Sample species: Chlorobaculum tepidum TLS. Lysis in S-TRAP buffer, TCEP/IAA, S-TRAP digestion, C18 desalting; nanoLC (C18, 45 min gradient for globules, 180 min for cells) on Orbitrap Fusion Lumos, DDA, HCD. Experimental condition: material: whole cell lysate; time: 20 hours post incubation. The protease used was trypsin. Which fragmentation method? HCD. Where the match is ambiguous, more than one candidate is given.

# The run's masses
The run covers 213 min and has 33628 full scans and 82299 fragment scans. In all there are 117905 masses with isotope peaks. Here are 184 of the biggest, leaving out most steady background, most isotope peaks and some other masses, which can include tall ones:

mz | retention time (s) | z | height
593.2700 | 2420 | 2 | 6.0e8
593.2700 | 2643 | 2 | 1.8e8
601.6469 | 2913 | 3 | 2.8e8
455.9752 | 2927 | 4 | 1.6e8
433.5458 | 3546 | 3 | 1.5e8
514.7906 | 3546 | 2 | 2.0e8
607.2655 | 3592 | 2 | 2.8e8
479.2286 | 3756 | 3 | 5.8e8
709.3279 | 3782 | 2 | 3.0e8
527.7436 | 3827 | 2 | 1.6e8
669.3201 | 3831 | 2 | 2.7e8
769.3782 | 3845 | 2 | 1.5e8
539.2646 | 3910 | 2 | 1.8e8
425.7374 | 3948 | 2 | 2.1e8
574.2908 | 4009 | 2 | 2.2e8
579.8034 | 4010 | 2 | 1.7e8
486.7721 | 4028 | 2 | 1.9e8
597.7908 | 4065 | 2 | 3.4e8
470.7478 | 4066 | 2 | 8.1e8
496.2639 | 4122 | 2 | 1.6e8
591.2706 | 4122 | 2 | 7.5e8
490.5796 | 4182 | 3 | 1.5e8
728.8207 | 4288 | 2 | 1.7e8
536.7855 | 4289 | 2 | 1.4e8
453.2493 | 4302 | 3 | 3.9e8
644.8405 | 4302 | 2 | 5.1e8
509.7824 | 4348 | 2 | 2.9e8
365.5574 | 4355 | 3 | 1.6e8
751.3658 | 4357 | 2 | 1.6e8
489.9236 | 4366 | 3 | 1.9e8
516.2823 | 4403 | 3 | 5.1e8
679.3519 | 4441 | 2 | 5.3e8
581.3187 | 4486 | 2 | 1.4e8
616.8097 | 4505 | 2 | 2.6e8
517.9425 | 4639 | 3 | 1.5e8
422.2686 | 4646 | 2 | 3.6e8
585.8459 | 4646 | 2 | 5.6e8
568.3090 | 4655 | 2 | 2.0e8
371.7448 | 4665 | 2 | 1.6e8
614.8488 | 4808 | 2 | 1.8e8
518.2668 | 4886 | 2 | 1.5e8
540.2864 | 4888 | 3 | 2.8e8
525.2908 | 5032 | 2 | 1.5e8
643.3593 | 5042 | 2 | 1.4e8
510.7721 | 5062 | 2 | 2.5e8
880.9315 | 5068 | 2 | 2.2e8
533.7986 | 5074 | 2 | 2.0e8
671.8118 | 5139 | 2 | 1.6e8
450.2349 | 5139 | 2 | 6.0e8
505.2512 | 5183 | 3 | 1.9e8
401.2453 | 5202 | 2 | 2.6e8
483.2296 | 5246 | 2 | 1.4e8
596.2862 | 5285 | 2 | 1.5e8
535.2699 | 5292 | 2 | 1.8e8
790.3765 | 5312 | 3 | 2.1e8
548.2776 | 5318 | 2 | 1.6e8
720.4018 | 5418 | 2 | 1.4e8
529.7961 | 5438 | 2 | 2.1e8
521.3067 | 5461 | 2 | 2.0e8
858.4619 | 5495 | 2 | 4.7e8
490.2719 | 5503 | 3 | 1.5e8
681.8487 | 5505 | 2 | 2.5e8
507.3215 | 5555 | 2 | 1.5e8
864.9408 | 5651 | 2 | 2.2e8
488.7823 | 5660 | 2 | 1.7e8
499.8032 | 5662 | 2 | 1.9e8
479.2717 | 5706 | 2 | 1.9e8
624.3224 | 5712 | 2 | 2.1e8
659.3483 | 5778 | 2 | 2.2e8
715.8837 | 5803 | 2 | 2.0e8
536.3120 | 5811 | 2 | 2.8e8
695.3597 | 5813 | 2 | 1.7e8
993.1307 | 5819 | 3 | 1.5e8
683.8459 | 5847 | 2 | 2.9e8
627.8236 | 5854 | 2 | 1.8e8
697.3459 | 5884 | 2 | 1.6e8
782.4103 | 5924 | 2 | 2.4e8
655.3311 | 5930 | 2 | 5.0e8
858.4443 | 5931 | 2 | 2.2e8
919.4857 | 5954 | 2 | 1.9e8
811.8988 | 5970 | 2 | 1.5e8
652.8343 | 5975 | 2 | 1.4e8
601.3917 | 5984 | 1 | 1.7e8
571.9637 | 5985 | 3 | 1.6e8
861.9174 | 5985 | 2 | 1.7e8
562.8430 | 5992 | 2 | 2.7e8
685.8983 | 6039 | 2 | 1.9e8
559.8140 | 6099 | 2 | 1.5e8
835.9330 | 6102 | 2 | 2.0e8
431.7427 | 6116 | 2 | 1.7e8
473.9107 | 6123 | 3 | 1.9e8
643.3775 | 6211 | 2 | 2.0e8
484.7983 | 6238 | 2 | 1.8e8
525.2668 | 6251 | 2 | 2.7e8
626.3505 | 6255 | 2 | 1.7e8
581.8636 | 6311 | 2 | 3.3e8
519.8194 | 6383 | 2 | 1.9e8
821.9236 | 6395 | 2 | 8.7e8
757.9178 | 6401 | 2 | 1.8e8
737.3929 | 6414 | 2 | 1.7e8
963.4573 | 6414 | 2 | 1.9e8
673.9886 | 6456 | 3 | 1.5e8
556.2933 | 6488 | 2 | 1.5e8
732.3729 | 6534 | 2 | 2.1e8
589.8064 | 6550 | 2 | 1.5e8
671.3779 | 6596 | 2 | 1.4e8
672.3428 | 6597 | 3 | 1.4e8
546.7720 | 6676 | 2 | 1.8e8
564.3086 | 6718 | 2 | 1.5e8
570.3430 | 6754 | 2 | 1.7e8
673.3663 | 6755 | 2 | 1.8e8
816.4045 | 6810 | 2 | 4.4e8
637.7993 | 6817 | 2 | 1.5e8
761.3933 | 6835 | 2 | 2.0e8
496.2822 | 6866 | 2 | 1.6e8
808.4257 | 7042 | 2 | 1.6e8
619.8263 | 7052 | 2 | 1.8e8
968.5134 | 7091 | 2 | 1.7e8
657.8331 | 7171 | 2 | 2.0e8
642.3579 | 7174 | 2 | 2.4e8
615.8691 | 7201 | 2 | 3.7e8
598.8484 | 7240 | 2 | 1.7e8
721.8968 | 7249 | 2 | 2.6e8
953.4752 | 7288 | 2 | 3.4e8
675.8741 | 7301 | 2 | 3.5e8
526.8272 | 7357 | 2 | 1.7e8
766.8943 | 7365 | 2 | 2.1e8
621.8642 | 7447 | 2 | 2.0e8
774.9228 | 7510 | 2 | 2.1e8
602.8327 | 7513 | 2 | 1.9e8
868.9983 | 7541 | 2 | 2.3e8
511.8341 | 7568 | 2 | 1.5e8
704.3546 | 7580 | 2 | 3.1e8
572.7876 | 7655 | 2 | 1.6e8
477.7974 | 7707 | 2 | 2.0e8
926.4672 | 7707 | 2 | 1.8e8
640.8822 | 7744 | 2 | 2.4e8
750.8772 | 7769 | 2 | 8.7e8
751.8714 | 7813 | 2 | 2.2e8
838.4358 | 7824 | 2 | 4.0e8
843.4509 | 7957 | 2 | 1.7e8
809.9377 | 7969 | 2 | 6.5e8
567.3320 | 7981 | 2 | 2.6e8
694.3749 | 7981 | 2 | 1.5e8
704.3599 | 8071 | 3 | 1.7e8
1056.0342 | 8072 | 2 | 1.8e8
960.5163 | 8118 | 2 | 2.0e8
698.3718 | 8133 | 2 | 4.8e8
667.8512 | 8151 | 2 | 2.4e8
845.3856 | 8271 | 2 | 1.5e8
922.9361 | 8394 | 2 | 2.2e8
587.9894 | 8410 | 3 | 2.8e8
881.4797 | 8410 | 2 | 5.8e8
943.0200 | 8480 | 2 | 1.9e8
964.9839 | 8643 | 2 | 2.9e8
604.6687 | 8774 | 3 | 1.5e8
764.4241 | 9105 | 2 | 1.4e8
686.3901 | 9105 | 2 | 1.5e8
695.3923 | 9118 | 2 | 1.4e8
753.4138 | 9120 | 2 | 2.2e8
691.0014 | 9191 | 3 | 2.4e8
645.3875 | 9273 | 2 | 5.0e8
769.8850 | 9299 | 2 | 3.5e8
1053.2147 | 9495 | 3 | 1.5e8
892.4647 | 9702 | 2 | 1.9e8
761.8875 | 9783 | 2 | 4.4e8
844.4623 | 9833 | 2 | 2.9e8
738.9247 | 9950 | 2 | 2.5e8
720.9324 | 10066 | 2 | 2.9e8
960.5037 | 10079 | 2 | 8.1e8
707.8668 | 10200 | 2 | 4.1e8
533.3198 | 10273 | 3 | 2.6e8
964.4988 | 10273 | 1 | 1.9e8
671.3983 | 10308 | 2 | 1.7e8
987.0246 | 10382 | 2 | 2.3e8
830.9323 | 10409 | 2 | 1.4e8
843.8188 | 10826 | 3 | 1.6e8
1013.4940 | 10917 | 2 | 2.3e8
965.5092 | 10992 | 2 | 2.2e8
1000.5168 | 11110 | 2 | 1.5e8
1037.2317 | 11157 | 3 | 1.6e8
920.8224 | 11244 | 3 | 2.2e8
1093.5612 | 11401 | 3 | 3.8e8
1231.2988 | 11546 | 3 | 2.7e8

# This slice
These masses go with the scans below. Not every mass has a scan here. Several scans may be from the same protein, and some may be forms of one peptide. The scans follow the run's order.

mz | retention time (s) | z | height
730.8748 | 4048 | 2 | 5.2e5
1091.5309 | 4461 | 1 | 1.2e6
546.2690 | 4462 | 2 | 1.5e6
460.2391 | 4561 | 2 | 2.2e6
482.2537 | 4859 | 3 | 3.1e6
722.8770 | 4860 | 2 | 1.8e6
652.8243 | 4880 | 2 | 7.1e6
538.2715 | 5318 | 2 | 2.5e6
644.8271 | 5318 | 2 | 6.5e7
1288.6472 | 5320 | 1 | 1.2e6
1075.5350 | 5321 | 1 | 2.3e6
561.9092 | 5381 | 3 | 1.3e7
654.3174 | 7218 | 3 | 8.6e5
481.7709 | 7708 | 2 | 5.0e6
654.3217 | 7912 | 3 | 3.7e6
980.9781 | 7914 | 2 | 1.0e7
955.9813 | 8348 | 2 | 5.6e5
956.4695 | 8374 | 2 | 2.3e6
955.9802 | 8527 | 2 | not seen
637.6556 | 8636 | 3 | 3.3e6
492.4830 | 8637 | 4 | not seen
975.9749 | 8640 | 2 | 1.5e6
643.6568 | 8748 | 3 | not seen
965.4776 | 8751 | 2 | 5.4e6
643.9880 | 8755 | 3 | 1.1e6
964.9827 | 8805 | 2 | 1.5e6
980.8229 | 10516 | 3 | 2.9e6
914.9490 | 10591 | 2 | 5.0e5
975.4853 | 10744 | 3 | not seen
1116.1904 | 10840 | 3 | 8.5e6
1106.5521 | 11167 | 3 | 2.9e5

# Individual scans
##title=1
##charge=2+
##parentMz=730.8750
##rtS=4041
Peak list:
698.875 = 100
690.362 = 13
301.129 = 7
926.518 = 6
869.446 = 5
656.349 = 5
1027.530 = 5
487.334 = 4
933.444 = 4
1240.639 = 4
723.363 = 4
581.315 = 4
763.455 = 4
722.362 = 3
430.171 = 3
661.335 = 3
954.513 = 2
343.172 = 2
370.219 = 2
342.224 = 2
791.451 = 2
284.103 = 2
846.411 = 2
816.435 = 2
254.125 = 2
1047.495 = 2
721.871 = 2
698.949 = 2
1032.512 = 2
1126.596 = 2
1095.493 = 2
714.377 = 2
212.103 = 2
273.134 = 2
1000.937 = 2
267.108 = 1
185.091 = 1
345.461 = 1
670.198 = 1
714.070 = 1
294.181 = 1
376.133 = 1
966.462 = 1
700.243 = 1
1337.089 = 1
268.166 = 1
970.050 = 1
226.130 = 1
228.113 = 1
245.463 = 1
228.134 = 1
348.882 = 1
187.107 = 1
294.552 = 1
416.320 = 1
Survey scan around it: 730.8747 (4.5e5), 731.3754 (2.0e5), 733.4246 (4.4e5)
Ranked matches:
#1 RNVPNPIYM[+15.9949]QGR (prob. 90%)
Annotated peaks:
370.22,b3
581.32,b5
791.45,b7
954.51,b8
343.17,y3-NH3
816.44,y7-CH4SO
1027.53,y9-CH4SO
1126.60,y10-CH4SO
1240.64,y11-CH4SO
254.13,b2-NH3
661.34,b6-NH3
342.22,a3
763.46,a7
926.52,a8
698.88,parent-CH4SO++
721.87,parent-H2O++
722.36,parent-NH3++

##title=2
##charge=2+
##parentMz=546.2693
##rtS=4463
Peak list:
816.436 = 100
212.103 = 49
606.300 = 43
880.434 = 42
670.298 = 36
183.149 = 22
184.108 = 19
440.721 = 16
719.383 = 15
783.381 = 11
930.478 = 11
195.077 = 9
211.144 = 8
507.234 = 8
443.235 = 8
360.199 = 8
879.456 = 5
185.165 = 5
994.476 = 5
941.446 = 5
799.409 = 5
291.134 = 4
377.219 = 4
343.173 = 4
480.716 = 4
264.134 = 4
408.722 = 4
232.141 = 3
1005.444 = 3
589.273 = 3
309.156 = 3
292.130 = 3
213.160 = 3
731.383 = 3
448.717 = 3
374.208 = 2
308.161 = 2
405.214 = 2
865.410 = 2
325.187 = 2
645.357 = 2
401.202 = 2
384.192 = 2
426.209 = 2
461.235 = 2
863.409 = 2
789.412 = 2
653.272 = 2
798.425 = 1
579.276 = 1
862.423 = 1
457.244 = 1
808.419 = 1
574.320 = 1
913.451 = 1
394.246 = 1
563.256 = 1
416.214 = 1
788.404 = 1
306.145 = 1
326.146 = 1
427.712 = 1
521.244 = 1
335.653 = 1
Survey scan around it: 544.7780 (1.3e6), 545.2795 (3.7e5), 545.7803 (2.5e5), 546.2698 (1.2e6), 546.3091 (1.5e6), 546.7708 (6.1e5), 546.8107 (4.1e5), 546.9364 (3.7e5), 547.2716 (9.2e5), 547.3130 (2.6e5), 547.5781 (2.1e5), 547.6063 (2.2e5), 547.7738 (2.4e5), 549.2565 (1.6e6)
Ranked matches:
#1 PNPIYM[+15.9949]QGR (prob. 99%)
Annotated peaks:
232.14,y2
360.20,y3
507.23,y4
670.30,y5
335.65,y5++
783.38,y6
880.43,y7
440.72,y7++
994.48,y8
212.10,b2
309.16,b3
343.17,y3-NH3
443.24,y4-CH4SO
606.30,y5-CH4SO
653.27,y5-NH3
719.38,y6-CH4SO
816.44,y7-CH4SO
863.41,y7-NH3
408.72,y7-CH4SO++
930.48,y8-CH4SO
195.08,b2-NH3
292.13,b3-NH3
405.21,b4-NH3
184.11,a2
183.15,internal-PI-CO
211.14,internal-PI
325.19,internal-NPI
374.21,internal-PIY
521.24,internal-PIYM[+15.9949]

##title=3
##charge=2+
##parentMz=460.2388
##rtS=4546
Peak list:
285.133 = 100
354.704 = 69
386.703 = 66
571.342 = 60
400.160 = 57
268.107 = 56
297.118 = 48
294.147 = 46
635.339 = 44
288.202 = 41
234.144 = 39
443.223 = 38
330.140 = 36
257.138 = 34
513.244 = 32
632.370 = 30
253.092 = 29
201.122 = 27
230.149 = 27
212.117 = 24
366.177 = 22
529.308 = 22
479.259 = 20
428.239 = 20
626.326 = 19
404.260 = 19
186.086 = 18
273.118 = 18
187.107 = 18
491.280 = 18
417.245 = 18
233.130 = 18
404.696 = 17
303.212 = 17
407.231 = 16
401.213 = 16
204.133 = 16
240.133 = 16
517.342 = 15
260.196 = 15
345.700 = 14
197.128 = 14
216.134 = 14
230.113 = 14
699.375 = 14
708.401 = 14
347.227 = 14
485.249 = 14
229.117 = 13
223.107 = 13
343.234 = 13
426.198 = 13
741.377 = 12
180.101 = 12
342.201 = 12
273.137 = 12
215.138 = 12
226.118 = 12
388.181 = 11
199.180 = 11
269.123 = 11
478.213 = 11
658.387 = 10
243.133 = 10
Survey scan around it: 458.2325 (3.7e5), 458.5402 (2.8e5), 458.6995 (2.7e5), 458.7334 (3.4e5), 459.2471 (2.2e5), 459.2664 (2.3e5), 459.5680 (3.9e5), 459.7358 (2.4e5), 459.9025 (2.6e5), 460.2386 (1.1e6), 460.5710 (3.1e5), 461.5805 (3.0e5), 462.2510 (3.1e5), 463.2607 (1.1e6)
Ranked matches:
#1 FHDILM[+15.9949]K (prob. 95%)
Annotated peaks:
294.15,y2
407.23,y3
635.34,y5
386.70,y6++
285.13,b2
400.16,b3
513.24,b4
626.33,b5
230.15,y2-CH4SO
343.23,y3-CH4SO
571.34,y5-CH4SO
708.40,y6-CH4SO
354.70,y6-CH4SO++
257.14,a2
485.25,a4
428.24,parent-CH4SO++
342.20,internal-DIL
366.18,internal-HDI
479.26,internal-HDIL

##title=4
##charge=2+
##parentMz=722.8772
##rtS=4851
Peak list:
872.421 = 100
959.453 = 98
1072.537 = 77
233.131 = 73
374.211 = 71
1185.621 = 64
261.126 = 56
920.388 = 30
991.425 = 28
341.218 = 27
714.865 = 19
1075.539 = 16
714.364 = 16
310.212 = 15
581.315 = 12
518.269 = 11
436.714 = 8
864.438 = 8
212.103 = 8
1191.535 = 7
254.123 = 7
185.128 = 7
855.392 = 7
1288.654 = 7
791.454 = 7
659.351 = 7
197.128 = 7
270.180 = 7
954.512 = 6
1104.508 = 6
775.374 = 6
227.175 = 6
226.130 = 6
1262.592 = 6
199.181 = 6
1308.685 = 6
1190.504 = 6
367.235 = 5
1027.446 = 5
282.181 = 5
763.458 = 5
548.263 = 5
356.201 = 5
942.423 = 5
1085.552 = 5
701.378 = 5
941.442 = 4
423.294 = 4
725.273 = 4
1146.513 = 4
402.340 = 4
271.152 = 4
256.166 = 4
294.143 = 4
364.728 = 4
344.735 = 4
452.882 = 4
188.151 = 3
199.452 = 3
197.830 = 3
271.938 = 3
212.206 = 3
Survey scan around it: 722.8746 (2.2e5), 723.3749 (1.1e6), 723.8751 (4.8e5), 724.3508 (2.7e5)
Against scan 1, the neutral mass is about 16.00 Da lighter. Shared peaks include scan 1's b5, b7 and b8.
Ranked matches:
#1 RNVPNPIYMQGR (prob. 90%)
Annotated peaks:
864.44,y7
1075.54,y9
1288.65,y11
271.15,b2
581.32,b5
791.45,b7
954.51,b8
1085.55,b9
254.12,b2-NH3
763.46,a7
714.36,parent-NH3++
714.87,parent-NH3++ isotope
Further peaks fit a co-eluting peptide: M[+15.9949]ILLSPQEQQSR, 2+, precursor 723.37. Ions: b2 261.13, b3 374.21, y4 518.27, y6 775.37, y7 872.42, y8 959.45, y9 1072.54, y10 1185.62

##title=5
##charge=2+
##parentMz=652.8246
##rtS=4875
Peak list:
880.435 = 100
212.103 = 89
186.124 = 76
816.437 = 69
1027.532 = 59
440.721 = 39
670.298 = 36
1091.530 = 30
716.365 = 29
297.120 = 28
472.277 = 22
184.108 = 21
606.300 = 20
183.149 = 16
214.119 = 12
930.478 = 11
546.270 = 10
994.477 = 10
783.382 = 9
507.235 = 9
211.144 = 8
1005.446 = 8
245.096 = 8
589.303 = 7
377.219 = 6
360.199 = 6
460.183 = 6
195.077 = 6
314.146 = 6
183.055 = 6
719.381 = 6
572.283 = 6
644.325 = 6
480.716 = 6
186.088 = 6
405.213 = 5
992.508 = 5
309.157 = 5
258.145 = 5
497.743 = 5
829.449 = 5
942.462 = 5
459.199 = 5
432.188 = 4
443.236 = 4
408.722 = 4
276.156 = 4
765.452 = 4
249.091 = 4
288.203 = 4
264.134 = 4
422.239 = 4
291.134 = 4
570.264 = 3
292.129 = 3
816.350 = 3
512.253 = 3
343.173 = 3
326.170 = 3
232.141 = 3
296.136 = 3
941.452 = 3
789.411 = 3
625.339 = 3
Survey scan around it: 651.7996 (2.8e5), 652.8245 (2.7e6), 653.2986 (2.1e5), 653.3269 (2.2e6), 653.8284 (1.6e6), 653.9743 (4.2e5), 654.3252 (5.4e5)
Compared with scan 2, the neutral mass is about 213.11 Da heavier. Recurring here: scan 2's y2, y3, y4, y5, y6, y7, y7++ and y8.
Ranked matches:
#1 NVPNPIYM[+15.9949]QGR (prob. 99%)
Annotated peaks:
232.14,y2
360.20,y3
507.24,y4
670.30,y5
783.38,y6
880.44,y7
440.72,y7++
994.48,y8
497.74,y8++
1091.53,y9
546.27,y9++
214.12,b2
343.17,y3-NH3
443.24,y4-CH4SO
606.30,y5-CH4SO
719.38,y6-CH4SO
816.44,y7-CH4SO
408.72,y7-CH4SO++
930.48,y8-CH4SO
1027.53,y9-CH4SO
186.12,a2
309.16,internal-PNP
422.24,internal-PNPI
Further peaks fit a co-eluting peptide: QGQYIPM[+15.9949]PVEK, 2+, precursor 653.33. Ions: b2 186.09, y2 276.16, b3 314.15, y4 472.28, y6 716.37, y7 829.45, y8 992.51

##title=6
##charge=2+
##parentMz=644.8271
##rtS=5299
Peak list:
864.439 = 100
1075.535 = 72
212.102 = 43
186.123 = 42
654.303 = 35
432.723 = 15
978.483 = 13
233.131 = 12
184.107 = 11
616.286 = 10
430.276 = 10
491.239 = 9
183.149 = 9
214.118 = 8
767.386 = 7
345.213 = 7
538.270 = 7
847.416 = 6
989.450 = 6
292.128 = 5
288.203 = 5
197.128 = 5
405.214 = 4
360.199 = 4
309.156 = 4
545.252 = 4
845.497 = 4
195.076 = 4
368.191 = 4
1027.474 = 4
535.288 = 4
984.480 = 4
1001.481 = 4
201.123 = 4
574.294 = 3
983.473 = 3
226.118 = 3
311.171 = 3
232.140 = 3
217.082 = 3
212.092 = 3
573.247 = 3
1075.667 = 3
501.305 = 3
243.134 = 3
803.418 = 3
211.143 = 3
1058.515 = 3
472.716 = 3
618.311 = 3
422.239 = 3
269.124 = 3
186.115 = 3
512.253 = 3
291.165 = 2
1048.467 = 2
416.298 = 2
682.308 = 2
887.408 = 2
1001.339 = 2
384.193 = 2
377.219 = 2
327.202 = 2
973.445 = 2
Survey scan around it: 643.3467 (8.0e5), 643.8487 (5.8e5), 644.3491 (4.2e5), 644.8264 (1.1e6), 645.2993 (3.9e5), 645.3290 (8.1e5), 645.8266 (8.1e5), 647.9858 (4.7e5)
Against scan 5, this peptide measures about 16.00 Da lighter. Recurring here: scan 5's b2, y2 and y3. Shifted by that mass, divided by the ion's charge: that scan's y4 to 491.24, y5 to 654.30, y6 to 767.39, y7 to 864.44, y7++ to 432.72.
Ranked matches:
#1 NVPNPIYMQGR (prob. 99%)
Annotated peaks:
232.14,y2
360.20,y3
491.24,y4
654.30,y5
767.39,y6
384.19,y6++
864.44,y7
432.72,y7++
978.48,y8
1075.54,y9
538.27,y9++
214.12,b2
311.17,b3
847.42,y7-NH3
1058.52,y9-NH3
186.12,a2
183.15,internal-PI-CO
184.11,internal-PN-CO
197.13,internal-VP
211.14,internal-PI
212.10,internal-PN
309.16,internal-PNP
422.24,internal-PNPI

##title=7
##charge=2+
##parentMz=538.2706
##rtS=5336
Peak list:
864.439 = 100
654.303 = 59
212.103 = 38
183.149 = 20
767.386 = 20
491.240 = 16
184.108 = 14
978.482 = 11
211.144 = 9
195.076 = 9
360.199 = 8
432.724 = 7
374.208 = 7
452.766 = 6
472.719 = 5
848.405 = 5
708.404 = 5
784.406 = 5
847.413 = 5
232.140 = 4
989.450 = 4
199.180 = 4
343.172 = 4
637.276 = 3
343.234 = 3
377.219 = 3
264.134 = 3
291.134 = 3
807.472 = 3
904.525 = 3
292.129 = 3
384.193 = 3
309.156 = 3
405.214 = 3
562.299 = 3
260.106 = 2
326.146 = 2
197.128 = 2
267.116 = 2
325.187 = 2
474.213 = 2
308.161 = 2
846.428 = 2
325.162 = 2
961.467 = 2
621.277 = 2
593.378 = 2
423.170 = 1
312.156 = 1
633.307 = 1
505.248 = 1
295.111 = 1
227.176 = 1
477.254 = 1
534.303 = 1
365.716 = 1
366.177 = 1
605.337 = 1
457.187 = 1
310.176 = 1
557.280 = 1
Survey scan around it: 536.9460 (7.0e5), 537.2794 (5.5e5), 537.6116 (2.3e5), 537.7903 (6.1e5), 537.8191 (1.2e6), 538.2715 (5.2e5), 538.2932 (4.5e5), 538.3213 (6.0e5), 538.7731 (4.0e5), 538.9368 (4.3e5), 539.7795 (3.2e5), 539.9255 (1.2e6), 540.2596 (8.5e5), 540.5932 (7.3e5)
Relative to scan 2, this peptide measures about 16.00 Da lighter. The peaks in common include that scan's b2, b3, y2 and y3. Shifted by that mass, divided by the ion's charge: that scan's y4 to 491.24, y5 to 654.30, y6 to 767.39, y7 to 864.44, y7++ to 432.72.
Ranked matches:
#1 PNPIYMQGR (prob. 99%)
Annotated peaks:
232.14,y2
360.20,y3
491.24,y4
654.30,y5
767.39,y6
864.44,y7
432.72,y7++
978.48,y8
212.10,b2
309.16,b3
343.17,y3-NH3
474.21,y4-NH3
637.28,y5-NH3
847.41,y7-NH3
195.08,b2-NH3
292.13,b3-NH3
405.21,b4-NH3
184.11,a2
183.15,internal-PI-CO
211.14,internal-PI
260.11,internal-MQ
267.12,internal-YM-CO
295.11,internal-YM
325.19,internal-NPI
374.21,internal-PIY
423.17,internal-YMQ
505.25,internal-PIYM
633.31,internal-PIYMQ

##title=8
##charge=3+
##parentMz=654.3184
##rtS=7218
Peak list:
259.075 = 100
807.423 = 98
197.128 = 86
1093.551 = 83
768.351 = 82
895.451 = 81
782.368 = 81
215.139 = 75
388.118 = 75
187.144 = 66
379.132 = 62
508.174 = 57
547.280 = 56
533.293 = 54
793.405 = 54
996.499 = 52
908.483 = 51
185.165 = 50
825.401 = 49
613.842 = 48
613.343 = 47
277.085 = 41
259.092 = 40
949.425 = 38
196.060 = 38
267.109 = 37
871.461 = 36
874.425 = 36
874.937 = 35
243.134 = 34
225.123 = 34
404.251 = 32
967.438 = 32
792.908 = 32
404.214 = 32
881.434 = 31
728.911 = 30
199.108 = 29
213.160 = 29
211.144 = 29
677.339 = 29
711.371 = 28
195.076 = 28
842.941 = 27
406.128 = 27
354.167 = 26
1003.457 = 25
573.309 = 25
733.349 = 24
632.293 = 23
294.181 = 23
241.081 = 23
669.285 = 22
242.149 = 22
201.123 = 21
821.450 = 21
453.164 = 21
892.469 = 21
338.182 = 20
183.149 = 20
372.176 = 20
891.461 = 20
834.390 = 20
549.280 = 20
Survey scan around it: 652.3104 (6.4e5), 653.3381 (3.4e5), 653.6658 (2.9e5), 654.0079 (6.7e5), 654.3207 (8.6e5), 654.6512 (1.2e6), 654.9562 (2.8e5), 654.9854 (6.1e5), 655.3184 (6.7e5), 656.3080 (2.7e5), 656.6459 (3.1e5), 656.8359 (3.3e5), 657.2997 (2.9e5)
Ranked matches:
#1 VPLDNNDLIDTW[+31.9898]EGTVK (prob. 40%)
#2 other (prob. 60%)
Annotated peaks:
404.25,y4
533.29,y5
967.44,y8
197.13,b2
768.35,b7
881.43,b8
733.35,y6-H2O
949.43,y8-H2O

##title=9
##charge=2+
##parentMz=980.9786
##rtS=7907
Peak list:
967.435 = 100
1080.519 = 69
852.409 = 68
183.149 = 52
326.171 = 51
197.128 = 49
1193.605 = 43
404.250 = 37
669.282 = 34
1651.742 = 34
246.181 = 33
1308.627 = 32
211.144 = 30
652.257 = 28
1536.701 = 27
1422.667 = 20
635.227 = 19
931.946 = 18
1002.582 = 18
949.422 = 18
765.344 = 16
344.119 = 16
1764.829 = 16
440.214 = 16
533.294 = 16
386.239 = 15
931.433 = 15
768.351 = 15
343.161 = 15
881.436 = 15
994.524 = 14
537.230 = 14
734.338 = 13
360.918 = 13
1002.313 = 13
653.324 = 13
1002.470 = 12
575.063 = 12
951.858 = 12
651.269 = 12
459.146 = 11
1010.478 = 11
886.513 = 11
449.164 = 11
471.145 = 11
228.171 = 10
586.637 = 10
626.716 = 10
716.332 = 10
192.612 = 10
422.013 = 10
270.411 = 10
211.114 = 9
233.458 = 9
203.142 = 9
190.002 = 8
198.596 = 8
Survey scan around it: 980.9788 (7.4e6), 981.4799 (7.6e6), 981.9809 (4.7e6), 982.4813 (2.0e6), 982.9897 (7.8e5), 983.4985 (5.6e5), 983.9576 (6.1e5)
Ranked matches:
#1 VPLDNNDLIDTW[+31.9898]EGTVK (prob. 90%)
Annotated peaks:
246.18,y2
404.25,y4
533.29,y5
852.41,y7
967.44,y8
1080.52,y9
1193.61,y10
1308.63,y11
1422.67,y12
1536.70,y13
1651.74,y14
1764.83,y15
931.43,y16++
197.13,b2
653.32,b6
768.35,b7
881.44,b8
994.52,b9
228.17,y2-H2O
386.24,y4-H2O
734.34,y6-NH3
949.42,y8-H2O
183.15,internal-PL-CO
211.14,internal-PL
326.17,internal-PLD
343.16,internal-LDN
344.12,internal-DNN
440.21,internal-PLDN
449.16,internal-TW[+31.9898]E
459.15,internal-DNND
669.28,internal-PLDNND

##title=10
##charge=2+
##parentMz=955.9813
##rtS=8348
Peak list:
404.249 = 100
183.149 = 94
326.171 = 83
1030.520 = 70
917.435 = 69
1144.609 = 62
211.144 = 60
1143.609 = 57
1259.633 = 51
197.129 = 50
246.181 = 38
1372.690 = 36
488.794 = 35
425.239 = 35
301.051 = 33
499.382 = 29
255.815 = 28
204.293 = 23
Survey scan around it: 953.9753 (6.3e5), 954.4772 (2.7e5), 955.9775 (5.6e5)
Ranked matches:
#1 VPLDNNDLID[-18.0106]TWEGTVK (prob. 35%)
#2 VPLDNNDLIDT[-18.0106]WEGTVK (prob. 35%)
#3 VPLDNNDLIDTWE[-18.0106]GTVK (prob. 15%)
Annotated peaks under the best match:
246.18,y2
404.25,y4
917.44,y8
1030.52,y9
1143.61,y10
197.13,b2
425.24,b4
183.15,internal-PL-CO
211.14,internal-PL
326.17,internal-PLD
1144.61,y10 isotope

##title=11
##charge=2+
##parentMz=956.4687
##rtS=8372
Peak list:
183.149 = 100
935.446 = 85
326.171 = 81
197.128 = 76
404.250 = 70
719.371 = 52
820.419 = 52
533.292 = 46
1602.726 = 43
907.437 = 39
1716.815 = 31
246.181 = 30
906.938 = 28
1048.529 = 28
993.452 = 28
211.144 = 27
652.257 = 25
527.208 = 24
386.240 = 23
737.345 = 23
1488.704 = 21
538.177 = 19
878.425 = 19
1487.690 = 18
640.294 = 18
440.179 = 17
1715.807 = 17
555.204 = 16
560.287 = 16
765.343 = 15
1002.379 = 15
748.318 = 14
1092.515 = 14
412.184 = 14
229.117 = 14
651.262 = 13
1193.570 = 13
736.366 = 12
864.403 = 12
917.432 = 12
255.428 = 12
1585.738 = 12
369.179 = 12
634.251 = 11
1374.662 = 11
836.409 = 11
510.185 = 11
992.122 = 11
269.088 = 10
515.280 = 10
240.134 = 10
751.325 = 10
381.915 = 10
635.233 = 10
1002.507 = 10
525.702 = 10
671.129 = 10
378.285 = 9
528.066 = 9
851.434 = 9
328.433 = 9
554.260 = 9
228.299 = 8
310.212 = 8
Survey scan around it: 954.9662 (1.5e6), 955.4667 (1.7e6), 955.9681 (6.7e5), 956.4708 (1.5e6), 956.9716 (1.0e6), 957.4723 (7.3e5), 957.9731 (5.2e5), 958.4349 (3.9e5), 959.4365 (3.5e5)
Ranked matches:
#1 VPLDN[-17.0265]NDLIDTWEGTVK (prob. 35%)
#2 VPLDNN[-17.0265]DLIDTWEGTVK (prob. 35%)
#3 other (prob. 30%)
Annotated peaks under the best match:
246.18,y2
404.25,y4
533.29,y5
719.37,y6
820.42,y7
935.45,y8
1048.53,y9
1487.69,y13
1602.73,y14
1715.81,y15
906.94,y16++
197.13,b2
310.21,b3
751.33,b7
864.40,b8
1092.52,b10
1193.57,b11
386.24,y4-H2O
515.28,y5-H2O
917.43,y8-H2O
836.41,a8
183.15,internal-PL-CO
211.14,internal-PL
229.12,internal-LD
326.17,internal-PLD
440.18,internal-LDN[-17.0265]N
652.26,internal-PLDN[-17.0265]ND
907.44,y16++ isotope
1488.70,y13 isotope
1716.82,y15 isotope

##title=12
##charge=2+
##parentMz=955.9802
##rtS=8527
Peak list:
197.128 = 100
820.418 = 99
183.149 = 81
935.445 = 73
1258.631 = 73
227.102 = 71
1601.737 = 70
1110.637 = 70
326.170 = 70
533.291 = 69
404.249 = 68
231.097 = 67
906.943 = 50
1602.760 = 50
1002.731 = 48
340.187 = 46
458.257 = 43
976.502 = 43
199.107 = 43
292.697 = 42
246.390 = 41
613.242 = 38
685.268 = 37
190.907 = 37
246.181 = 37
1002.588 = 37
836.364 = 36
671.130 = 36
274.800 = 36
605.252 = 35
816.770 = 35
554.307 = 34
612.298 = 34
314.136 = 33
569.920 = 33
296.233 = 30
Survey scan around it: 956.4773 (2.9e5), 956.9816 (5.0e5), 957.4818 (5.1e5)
Relative to scan 9, this peptide measures about 50.00 Da lighter. Recurring here: that scan's b2, y2, y4 and y5. Shifted by that mass: scan 9's y11 to 1258.63, y14 to 1601.74.
Ranked matches:
#1 VPLDNND[-18.0106]LIDTWEGTVK (prob. 75%)
#2 VPLD[-18.0106]NNDLIDTWEGTVK (prob. 10%)
#3 other (prob. 15%)
Annotated peaks under the best match:
246.18,y2
404.25,y4
533.29,y5
820.42,y7
935.45,y8
1258.63,y11
1601.74,y14
197.13,b2
976.50,b9
326.17,internal-PLD

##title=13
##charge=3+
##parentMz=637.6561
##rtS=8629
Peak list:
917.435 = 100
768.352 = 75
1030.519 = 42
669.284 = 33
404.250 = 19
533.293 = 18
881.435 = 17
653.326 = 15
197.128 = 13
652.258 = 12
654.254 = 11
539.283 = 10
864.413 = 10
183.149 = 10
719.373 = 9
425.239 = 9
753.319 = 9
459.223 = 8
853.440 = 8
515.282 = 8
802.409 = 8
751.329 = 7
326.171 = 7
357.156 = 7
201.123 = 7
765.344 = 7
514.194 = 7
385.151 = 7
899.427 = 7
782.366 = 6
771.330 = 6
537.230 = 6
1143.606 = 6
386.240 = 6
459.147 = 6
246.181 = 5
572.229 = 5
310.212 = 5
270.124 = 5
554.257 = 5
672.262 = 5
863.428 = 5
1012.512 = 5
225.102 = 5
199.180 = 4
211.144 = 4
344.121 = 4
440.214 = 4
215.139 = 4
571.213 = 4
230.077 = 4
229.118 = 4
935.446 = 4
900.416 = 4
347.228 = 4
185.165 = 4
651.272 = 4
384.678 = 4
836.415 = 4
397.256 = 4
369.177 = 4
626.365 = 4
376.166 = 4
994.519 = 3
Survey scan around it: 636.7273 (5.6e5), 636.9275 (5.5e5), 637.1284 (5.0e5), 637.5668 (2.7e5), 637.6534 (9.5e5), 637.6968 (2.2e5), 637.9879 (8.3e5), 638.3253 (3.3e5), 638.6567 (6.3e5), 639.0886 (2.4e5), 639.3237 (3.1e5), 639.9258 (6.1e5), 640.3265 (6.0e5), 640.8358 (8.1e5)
Against scan 9, this peptide measures about 50.00 Da lighter. Shared peaks include scan 9's b2, b6, b7, b8, b9, y2, y4 and y5. Shifted by that mass: scan 9's y7 to 802.41, y8 to 917.44, y9 to 1030.52, y10 to 1143.61.
Ranked matches:
#1 VPLDNNDLIDT[-18.0106]WEGTVK (prob. 80%)
#2 VPLDNNDLID[-18.0106]TWEGTVK (prob. 10%)
Annotated peaks under the best match:
246.18,y2
347.23,y3
404.25,y4
533.29,y5
719.37,y6
802.41,y7
917.44,y8
459.22,y8++
1030.52,y9
1143.61,y10
197.13,b2
310.21,b3
425.24,b4
539.28,b5
653.33,b6
768.35,b7
881.44,b8
994.52,b9
386.24,y4-H2O
515.28,y5-H2O
899.43,y8-H2O
900.42,y8-NH3
1012.51,y9-H2O
751.33,b7-NH3
863.43,b8-H2O
864.41,b8-NH3
853.44,a8
183.15,internal-PL-CO
201.12,internal-TV
211.14,internal-PL
229.12,internal-LD
230.08,internal-DN
270.12,internal-T[-18.0106]W
326.17,internal-PLD
344.12,internal-DNN
385.15,internal-DT[-18.0106]W
440.21,internal-PLDN
459.15,internal-DNND
514.19,internal-DT[-18.0106]WE
554.26,internal-PLDNN
669.28,internal-PLDNND

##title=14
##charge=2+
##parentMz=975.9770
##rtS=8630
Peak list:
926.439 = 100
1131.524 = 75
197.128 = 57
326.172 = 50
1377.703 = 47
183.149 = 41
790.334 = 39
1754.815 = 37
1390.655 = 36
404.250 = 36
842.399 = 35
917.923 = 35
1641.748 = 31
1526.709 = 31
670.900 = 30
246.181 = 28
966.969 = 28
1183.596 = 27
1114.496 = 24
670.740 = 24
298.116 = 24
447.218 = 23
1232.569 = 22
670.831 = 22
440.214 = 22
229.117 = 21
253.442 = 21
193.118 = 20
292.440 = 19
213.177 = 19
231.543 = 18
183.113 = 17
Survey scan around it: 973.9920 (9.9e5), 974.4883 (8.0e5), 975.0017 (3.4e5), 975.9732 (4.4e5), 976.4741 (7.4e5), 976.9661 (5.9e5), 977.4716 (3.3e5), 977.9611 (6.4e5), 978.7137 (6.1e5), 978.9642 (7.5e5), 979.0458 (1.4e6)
Compared with scan 9, the neutral mass is about 10.00 Da lighter. The peaks in common include scan 9's b2, y2 and y4. Shifted by that mass, divided by the ion's charge: scan 9's y10 to 1183.60, y13 to 1526.71, y14 to 1641.75, y15 to 1754.82, y16++ to 926.44.
Ranked matches:
#1 VPLDNNDLIDTWEGTVK with a sodium ion in place of a proton (+21.982 Da); the site is not settled (prob. 90%)
Annotated peaks:
246.18,y2
404.25,y4
1183.60,y10
1526.71,y13
1641.75,y14
1754.82,y15
926.44,y16++
197.13,b2
1131.52,b10
1232.57,b11
917.92,y16-NH3++
1114.50,b10-NH3
966.97,parent-H2O++
229.12,internal-LD
326.17,internal-PLD
440.21,internal-PLDN

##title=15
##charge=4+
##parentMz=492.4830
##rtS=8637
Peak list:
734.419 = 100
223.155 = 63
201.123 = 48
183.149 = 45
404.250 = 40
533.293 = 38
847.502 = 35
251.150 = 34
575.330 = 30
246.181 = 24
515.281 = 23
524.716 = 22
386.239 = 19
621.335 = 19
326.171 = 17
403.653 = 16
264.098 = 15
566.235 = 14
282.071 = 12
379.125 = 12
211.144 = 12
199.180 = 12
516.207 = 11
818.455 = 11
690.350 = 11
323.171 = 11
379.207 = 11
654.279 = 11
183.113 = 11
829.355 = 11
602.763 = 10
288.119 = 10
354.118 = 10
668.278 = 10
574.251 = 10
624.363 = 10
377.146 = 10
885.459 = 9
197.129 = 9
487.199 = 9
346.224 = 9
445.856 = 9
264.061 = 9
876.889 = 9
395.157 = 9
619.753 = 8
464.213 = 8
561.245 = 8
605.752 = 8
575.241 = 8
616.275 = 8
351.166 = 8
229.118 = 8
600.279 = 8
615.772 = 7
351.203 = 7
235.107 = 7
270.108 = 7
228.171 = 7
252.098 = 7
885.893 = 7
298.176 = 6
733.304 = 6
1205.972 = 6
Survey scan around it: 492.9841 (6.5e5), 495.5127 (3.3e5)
Ranked matches:
#1 VPLDNNDLIDTWEGTVK with a calcium ion in place of two protons (+37.947 Da) (unlocalised) (prob. 40%)
#2 other (prob. 60%)
Annotated peaks:
246.18,y2
404.25,y4
533.29,y5
487.20,y8++
600.28,y10++
829.36,y14++
885.89,y15++
197.13,b2
228.17,y2-H2O
386.24,y4-H2O
515.28,y5-H2O
876.89,y15-H2O++

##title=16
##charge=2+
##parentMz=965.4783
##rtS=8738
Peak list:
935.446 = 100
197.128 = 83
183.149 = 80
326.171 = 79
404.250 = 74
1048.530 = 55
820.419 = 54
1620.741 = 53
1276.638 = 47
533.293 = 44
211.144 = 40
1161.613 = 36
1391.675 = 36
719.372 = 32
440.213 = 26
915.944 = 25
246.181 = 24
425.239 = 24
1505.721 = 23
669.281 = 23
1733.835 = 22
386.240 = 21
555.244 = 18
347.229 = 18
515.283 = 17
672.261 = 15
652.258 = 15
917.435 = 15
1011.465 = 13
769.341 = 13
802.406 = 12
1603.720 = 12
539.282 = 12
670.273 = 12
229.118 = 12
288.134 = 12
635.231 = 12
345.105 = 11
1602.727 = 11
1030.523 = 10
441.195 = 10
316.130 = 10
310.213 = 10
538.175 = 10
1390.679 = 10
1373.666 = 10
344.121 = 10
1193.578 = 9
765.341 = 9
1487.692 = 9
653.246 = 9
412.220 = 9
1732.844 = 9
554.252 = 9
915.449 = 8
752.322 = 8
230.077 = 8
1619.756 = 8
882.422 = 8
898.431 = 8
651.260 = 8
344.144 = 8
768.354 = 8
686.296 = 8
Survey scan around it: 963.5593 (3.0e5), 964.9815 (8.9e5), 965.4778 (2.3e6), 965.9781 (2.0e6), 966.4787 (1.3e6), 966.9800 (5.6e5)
Compared with scan 14, this peptide measures about 21.00 Da lighter. Recurring here: scan 14's b2, y2 and y4. Moved by the same mass, divided by the ion's charge: that scan's y13 to 1505.72, y14 to 1620.74, y15 to 1733.84, y16++ to 915.94.
Ranked matches:
#1 VPLDNN[+0.9840]DLIDTWEGTVK (prob. 90%)
#2 VPLDN[+0.9840]NDLIDTWEGTVK (prob. 10%)
Annotated peaks under the best match:
246.18,y2
347.23,y3
404.25,y4
533.29,y5
719.37,y6
820.42,y7
935.45,y8
1048.53,y9
1161.61,y10
1276.64,y11
1391.68,y12
1505.72,y13
1620.74,y14
1733.84,y15
915.94,y16++
197.13,b2
310.21,b3
425.24,b4
539.28,b5
769.34,b7
882.42,b8
386.24,y4-H2O
515.28,y5-H2O
802.41,y7-H2O
917.44,y8-H2O
1030.52,y9-H2O
1373.67,y12-H2O
1487.69,y13-H2O
1602.73,y14-H2O
1603.72,y14-NH3
1193.58,b11-H2O
183.15,internal-PL-CO
211.14,internal-PL
229.12,internal-LD
230.08,internal-DN
288.13,internal-TW
316.13,internal-WE
326.17,internal-PLD
344.14,internal-N[+0.9840]DL
345.11,internal-DNN[+0.9840]
440.21,internal-PLDN
555.24,internal-PLDNN[+0.9840]

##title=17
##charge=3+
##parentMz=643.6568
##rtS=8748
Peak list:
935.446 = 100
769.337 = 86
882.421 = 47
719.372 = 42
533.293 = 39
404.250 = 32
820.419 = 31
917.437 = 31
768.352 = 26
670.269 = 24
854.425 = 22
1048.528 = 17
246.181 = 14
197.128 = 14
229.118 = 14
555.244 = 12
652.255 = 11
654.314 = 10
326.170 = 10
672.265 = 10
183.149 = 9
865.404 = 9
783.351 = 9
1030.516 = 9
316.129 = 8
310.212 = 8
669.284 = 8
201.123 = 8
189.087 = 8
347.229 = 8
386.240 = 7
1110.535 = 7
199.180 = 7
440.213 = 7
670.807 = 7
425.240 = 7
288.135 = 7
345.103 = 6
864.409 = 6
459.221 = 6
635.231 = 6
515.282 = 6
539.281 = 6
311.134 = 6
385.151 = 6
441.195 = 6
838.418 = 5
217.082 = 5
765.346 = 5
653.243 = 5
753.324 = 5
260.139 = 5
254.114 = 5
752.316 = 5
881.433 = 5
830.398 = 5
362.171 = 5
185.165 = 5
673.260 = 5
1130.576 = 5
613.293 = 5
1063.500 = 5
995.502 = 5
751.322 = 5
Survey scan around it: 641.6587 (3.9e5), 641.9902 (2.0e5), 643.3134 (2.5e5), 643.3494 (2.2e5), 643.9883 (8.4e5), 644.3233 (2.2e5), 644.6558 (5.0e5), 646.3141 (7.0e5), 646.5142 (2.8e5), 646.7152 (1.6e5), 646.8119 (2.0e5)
Relative to scan 16, the neutral mass is about 0.99 Da lighter. Recurring here: that scan's y2, y3, y4, y5, y6, y7, y8 and y9. Moved by the same mass: scan 16's b7 to 768.35, b8 to 881.43.
Ranked matches:
#1 VPLDNNDLIDTWEGTVK (prob. 99%)
Annotated peaks:
246.18,y2
347.23,y3
404.25,y4
533.29,y5
719.37,y6
820.42,y7
935.45,y8
1048.53,y9
197.13,b2
310.21,b3
425.24,b4
539.28,b5
768.35,b7
881.43,b8
386.24,y4-H2O
515.28,y5-H2O
917.44,y8-H2O
459.22,y8-H2O++
1030.52,y9-H2O
751.32,b7-NH3
864.41,b8-NH3
189.09,internal-DT-CO
201.12,internal-TV
217.08,internal-DT
229.12,internal-LD
260.14,internal-TW-CO
288.14,internal-TW
316.13,internal-WE
326.17,internal-PLD
440.21,internal-PLDN
669.28,internal-PLDNND

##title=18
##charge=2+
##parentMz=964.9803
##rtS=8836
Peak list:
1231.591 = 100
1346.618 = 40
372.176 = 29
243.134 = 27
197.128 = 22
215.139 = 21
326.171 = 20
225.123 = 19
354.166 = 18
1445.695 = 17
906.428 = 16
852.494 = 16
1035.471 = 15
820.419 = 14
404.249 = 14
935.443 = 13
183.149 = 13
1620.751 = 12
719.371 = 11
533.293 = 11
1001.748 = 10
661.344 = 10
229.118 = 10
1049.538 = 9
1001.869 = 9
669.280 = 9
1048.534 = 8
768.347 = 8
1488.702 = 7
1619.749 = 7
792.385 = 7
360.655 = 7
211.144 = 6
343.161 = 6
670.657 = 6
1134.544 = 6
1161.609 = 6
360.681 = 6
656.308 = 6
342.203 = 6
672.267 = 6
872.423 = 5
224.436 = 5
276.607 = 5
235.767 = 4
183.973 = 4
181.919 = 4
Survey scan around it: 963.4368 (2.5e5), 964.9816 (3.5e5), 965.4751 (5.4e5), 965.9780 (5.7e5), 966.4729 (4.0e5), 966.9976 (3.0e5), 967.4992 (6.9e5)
The same neutral mass as scan 17, in a different charge state. Shared peaks include that scan's b2, b7, y4, y5, y6, y7, y8 and y9.
Ranked matches:
#1 VPLDNNDLIDTWEGTVK (prob. 99%)
Annotated peaks:
404.25,y4
533.29,y5
719.37,y6
820.42,y7
935.44,y8
1048.53,y9
1161.61,y10
1619.75,y14
197.13,b2
768.35,b7
326.17,internal-PLD
342.20,internal-DLI
343.16,internal-LDN
669.28,internal-PLDNND
1049.54,y9 isotope
1620.75,y14 isotope
Further peaks fit a co-eluting peptide: EIELVDPVENMGAQMVR, 2+, precursor 965.47. Ions: b2 243.13, b3 372.18, y6 661.34, y7 792.39, y8 906.43, y9 1035.47, y10 1134.54, y11 1231.59, y12 1346.62

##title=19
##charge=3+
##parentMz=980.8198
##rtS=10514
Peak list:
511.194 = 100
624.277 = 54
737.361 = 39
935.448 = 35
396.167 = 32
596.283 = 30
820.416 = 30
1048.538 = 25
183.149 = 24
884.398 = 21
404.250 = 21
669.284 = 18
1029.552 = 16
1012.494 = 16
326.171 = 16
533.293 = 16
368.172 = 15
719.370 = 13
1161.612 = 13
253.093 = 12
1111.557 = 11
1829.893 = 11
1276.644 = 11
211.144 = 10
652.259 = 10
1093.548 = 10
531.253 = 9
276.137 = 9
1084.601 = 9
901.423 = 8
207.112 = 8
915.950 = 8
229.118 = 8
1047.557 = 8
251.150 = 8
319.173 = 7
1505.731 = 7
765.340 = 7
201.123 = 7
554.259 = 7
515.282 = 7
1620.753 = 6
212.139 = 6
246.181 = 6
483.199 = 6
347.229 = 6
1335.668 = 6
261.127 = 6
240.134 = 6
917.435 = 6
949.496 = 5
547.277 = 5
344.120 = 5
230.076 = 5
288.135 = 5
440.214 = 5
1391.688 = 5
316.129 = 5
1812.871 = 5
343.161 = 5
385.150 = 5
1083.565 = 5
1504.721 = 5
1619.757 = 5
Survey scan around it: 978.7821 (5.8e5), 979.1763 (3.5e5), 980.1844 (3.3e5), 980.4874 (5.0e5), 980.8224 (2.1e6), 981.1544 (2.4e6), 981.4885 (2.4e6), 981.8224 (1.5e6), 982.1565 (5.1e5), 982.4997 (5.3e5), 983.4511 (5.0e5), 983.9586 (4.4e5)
Compared with scan 17, this peptide measures about 1011.49 Da heavier. The peaks in common include that scan's y2, y3, y4, y5, y6, y7, y8 and y9.
Ranked matches:
#1 [-17.0265]-QFHDILM[+15.9949]KVPLDNNDLIDTWEGTVK (prob. 99%)
Annotated peaks:
246.18,y2
347.23,y3
404.25,y4
533.29,y5
719.37,y6
820.42,y7
935.45,y8
1048.54,y9
1161.61,y10
1276.64,y11
1504.72,y13
1619.76,y14
1829.89,y16
396.17,b3
511.19,b4
624.28,b5
737.36,b6
884.40,b7
1012.49,b8
1111.56,b9
515.28,y5-H2O
917.44,y8-H2O
1812.87,y16-NH3
1047.56,b9-CH4SO
1093.55,b9-H2O
547.28,b9-H2O++
368.17,a3
483.20,a4
596.28,a5
1083.57,a9
183.15,internal-PL-CO
201.12,internal-TV
211.14,internal-PL
229.12,internal-DI
230.08,internal-DN
253.09,internal-HD
261.13,internal-LM[+15.9949]
276.14,internal-M[+15.9949]K
288.14,internal-TW
316.13,internal-WE
326.17,internal-PLD
343.16,internal-LDN
344.12,internal-DNN
440.21,internal-PLDN
554.26,internal-PLDNN
669.28,internal-PLDNND
1505.73,y13 isotope
1620.75,y14 isotope

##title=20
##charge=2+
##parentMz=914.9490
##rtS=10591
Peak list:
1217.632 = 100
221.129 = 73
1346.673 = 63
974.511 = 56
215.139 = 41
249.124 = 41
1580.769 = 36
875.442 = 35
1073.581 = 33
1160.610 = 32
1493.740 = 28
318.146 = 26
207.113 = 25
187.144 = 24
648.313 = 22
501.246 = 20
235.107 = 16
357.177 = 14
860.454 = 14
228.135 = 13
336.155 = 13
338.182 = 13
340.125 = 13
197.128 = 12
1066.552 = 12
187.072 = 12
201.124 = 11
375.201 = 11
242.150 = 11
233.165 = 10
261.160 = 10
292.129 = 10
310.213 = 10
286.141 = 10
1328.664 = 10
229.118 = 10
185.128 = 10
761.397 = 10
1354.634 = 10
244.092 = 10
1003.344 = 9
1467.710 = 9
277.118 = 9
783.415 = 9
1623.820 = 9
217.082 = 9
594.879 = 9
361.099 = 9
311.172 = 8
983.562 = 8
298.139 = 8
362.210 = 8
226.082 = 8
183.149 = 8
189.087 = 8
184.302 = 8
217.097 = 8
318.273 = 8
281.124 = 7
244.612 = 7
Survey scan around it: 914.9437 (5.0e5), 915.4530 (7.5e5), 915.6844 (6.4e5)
Ranked matches:
#1 TFSFEGSVVNLFYYR (prob. 99%)
Annotated peaks:
338.18,y2
501.25,y3
648.31,y4
761.40,y5
875.44,y6
974.51,y7
1073.58,y8
1160.61,y9
1217.63,y10
1346.67,y11
1493.74,y12
1580.77,y13
249.12,b2
336.16,b3
1328.66,b12
318.15,b3-H2O
221.13,a2
187.07,internal-EG
207.11,internal-FS-CO
217.10,internal-FS-H2O
228.14,internal-NL
233.17,internal-LF-CO
235.11,internal-FS
261.16,internal-LF
277.12,internal-FE
375.20,internal-NLF

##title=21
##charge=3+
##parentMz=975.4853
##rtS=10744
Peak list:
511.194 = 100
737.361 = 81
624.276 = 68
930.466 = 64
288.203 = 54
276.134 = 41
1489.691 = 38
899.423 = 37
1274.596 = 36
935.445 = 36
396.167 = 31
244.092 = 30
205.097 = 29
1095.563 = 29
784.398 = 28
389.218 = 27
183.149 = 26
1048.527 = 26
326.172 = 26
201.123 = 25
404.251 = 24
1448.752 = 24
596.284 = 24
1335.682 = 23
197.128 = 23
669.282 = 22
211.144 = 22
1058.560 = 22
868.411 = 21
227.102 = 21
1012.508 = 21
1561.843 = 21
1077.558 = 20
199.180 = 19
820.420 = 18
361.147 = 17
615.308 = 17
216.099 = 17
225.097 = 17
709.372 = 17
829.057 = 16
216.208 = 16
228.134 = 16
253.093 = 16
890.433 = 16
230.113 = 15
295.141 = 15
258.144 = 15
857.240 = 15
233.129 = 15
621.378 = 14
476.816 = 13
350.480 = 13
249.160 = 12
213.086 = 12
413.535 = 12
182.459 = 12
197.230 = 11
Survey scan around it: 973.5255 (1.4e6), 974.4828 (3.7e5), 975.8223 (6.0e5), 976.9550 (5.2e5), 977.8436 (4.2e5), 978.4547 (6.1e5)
Relative to scan 19, this peptide measures about 16.00 Da lighter. The peaks in common include that scan's b3, b4, b5, b6, y4, y7, y8 and y9. Shifted by that mass: that scan's b7 to 868.41, b9 to 1095.56.
Ranked matches:
#1 [-17.0265]-QFHDILMKVPLDNNDLIDTWEGTVK (prob. 90%)
Annotated peaks:
404.25,y4
820.42,y7
935.45,y8
1048.53,y9
396.17,b3
511.19,b4
624.28,b5
737.36,b6
868.41,b7
1095.56,b9
258.14,y5-H2O++
1077.56,b9-H2O
596.28,a5
326.17,internal-PLD
669.28,internal-PLDNND
Further peaks fit a co-eluting peptide: SMNESQDFLDSFFDLR, 2+, precursor 975.93. Ions: y2 288.20, y6 784.40, y7 899.42, y8 1012.51, y10 1274.60, y12 1489.69

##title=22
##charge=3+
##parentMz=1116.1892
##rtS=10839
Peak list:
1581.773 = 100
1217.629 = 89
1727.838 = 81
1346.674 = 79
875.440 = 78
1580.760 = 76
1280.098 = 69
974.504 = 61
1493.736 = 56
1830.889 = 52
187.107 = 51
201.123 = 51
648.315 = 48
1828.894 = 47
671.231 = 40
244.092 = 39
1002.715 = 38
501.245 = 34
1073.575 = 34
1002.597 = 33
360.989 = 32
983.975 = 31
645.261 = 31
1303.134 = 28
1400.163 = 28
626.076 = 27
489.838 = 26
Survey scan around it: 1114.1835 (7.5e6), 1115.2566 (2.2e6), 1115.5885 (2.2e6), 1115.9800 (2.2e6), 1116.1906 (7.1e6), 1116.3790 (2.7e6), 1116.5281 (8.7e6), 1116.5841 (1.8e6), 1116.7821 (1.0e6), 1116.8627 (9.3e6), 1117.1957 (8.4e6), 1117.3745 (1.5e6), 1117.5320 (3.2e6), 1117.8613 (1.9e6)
Relative to scan 20, the neutral mass is about 1517.66 Da heavier. The peaks in common include that scan's y4, y6, y7, y8, y10, y11, y12 and y13.
Ranked matches:
#1 ISVGEGM[+15.9949]VSVGDFSHTFSFEGSVVNLFYYR (prob. 90%)
Annotated peaks:
501.25,y3
648.32,y4
875.44,y6
974.50,y7
1073.58,y8
1217.63,y10
1346.67,y11
1493.74,y12
1580.76,y13
1727.84,y14
1828.89,y15
201.12,b2
187.11,internal-SV
244.09,internal-GEG
1581.77,y13 isotope

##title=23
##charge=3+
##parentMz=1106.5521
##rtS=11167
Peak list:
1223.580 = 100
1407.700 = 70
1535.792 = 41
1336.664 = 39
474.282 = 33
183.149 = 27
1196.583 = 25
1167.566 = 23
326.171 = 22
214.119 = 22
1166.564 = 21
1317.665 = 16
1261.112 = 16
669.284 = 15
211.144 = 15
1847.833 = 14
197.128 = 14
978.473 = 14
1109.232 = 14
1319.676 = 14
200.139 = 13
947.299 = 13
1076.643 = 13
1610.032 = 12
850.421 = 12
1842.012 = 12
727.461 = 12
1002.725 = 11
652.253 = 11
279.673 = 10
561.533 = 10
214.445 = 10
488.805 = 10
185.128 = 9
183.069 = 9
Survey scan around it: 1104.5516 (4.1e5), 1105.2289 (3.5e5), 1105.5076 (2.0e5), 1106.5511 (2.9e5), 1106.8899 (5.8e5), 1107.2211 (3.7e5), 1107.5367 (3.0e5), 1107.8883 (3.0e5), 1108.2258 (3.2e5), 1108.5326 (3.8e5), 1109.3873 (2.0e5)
Ranked matches:
#1 VPLDNNDLIDTWEGTVKAIGSTGAFNDWIR (prob. 90%)
Annotated peaks:
474.28,y3
850.42,y6
978.47,y8
1166.56,y10
1223.58,y11
1336.66,y12
1407.70,y13
1535.79,y14
197.13,b2
183.15,internal-PL-CO
185.13,internal-AI
200.14,internal-KA
211.14,internal-PL
326.17,internal-PLD
669.28,internal-PLDNND
1167.57,y10 isotope

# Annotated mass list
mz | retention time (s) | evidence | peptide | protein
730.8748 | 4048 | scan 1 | RNVPNPIYM[+15.9949]QGR | fmoA
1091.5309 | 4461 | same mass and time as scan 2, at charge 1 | PNPIYM[+15.9949]QGR | fmoA
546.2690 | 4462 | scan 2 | PNPIYM[+15.9949]QGR | fmoA
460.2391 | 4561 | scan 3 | FHDILM[+15.9949]K | fmoA
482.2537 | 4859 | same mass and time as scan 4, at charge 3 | RNVPNPIYMQGR | fmoA
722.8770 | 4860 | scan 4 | RNVPNPIYMQGR | fmoA
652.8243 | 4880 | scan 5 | NVPNPIYM[+15.9949]QGR | fmoA
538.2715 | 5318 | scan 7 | PNPIYMQGR | fmoA
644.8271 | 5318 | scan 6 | NVPNPIYMQGR | fmoA
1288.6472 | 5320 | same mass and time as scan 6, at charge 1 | NVPNPIYMQGR | fmoA
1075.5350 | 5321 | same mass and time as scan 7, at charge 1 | PNPIYMQGR | fmoA
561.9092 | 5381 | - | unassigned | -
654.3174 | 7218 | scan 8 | VPLDNNDLIDTW[+31.9898]EGTVK (only a guess) | fmoA, if the peptide is right
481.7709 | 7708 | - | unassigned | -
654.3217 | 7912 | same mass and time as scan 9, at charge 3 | VPLDNNDLIDTW[+31.9898]EGTVK | fmoA
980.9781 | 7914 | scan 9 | VPLDNNDLIDTW[+31.9898]EGTVK | fmoA
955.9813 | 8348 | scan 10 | VPLDNNDLID[-18.0106]TWEGTVK (site uncertain) | fmoA
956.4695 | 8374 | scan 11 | VPLDN[-17.0265]NDLIDTWEGTVK (only a guess) | fmoA, if the peptide is right
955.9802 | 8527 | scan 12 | VPLDNND[-18.0106]LIDTWEGTVK (site uncertain) | fmoA
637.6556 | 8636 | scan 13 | VPLDNNDLIDT[-18.0106]WEGTVK (site uncertain) | fmoA
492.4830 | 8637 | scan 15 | VPLDNNDLIDTWEGTVK with a calcium ion in place of two protons (+37.947 Da) (unlocalised) (only a guess) | fmoA, if the peptide is right
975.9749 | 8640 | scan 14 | VPLDNNDLIDTWEGTVK, carrying a sodium ion in place of a proton (+21.982 Da) at an undetermined site | fmoA
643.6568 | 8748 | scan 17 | VPLDNNDLIDTWEGTVK | fmoA
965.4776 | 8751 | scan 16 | VPLDNN[+0.9840]DLIDTWEGTVK (site uncertain) | fmoA
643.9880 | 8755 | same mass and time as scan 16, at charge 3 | VPLDNN[+0.9840]DLIDTWEGTVK (site uncertain) | fmoA
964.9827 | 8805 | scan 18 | VPLDNNDLIDTWEGTVK | fmoA
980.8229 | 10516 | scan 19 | [-17.0265]-QFHDILM[+15.9949]KVPLDNNDLIDTWEGTVK | fmoA
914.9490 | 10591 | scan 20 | TFSFEGSVVNLFYYR | fmoA
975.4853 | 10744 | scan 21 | [-17.0265]-QFHDILMKVPLDNNDLIDTWEGTVK | fmoA
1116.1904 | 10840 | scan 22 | ISVGEGM[+15.9949]VSVGDFSHTFSFEGSVVNLFYYR | fmoA
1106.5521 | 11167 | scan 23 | VPLDNNDLIDTWEGTVKAIGSTGAFNDWIR | fmoA

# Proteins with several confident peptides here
- Scans 1, 2, 3, 4, 5, 6, 7, 9, 10, 12, 13, 14, 16, 17, 18, 19, 20, 21, 22 and 23: 9 peptides of Bacteriochlorophyll a protein (fmoA, Q46393). These scans cover residues 97-126 and 132-181 of its 366 residues. Scans 8, 11 and 15 may belong here too.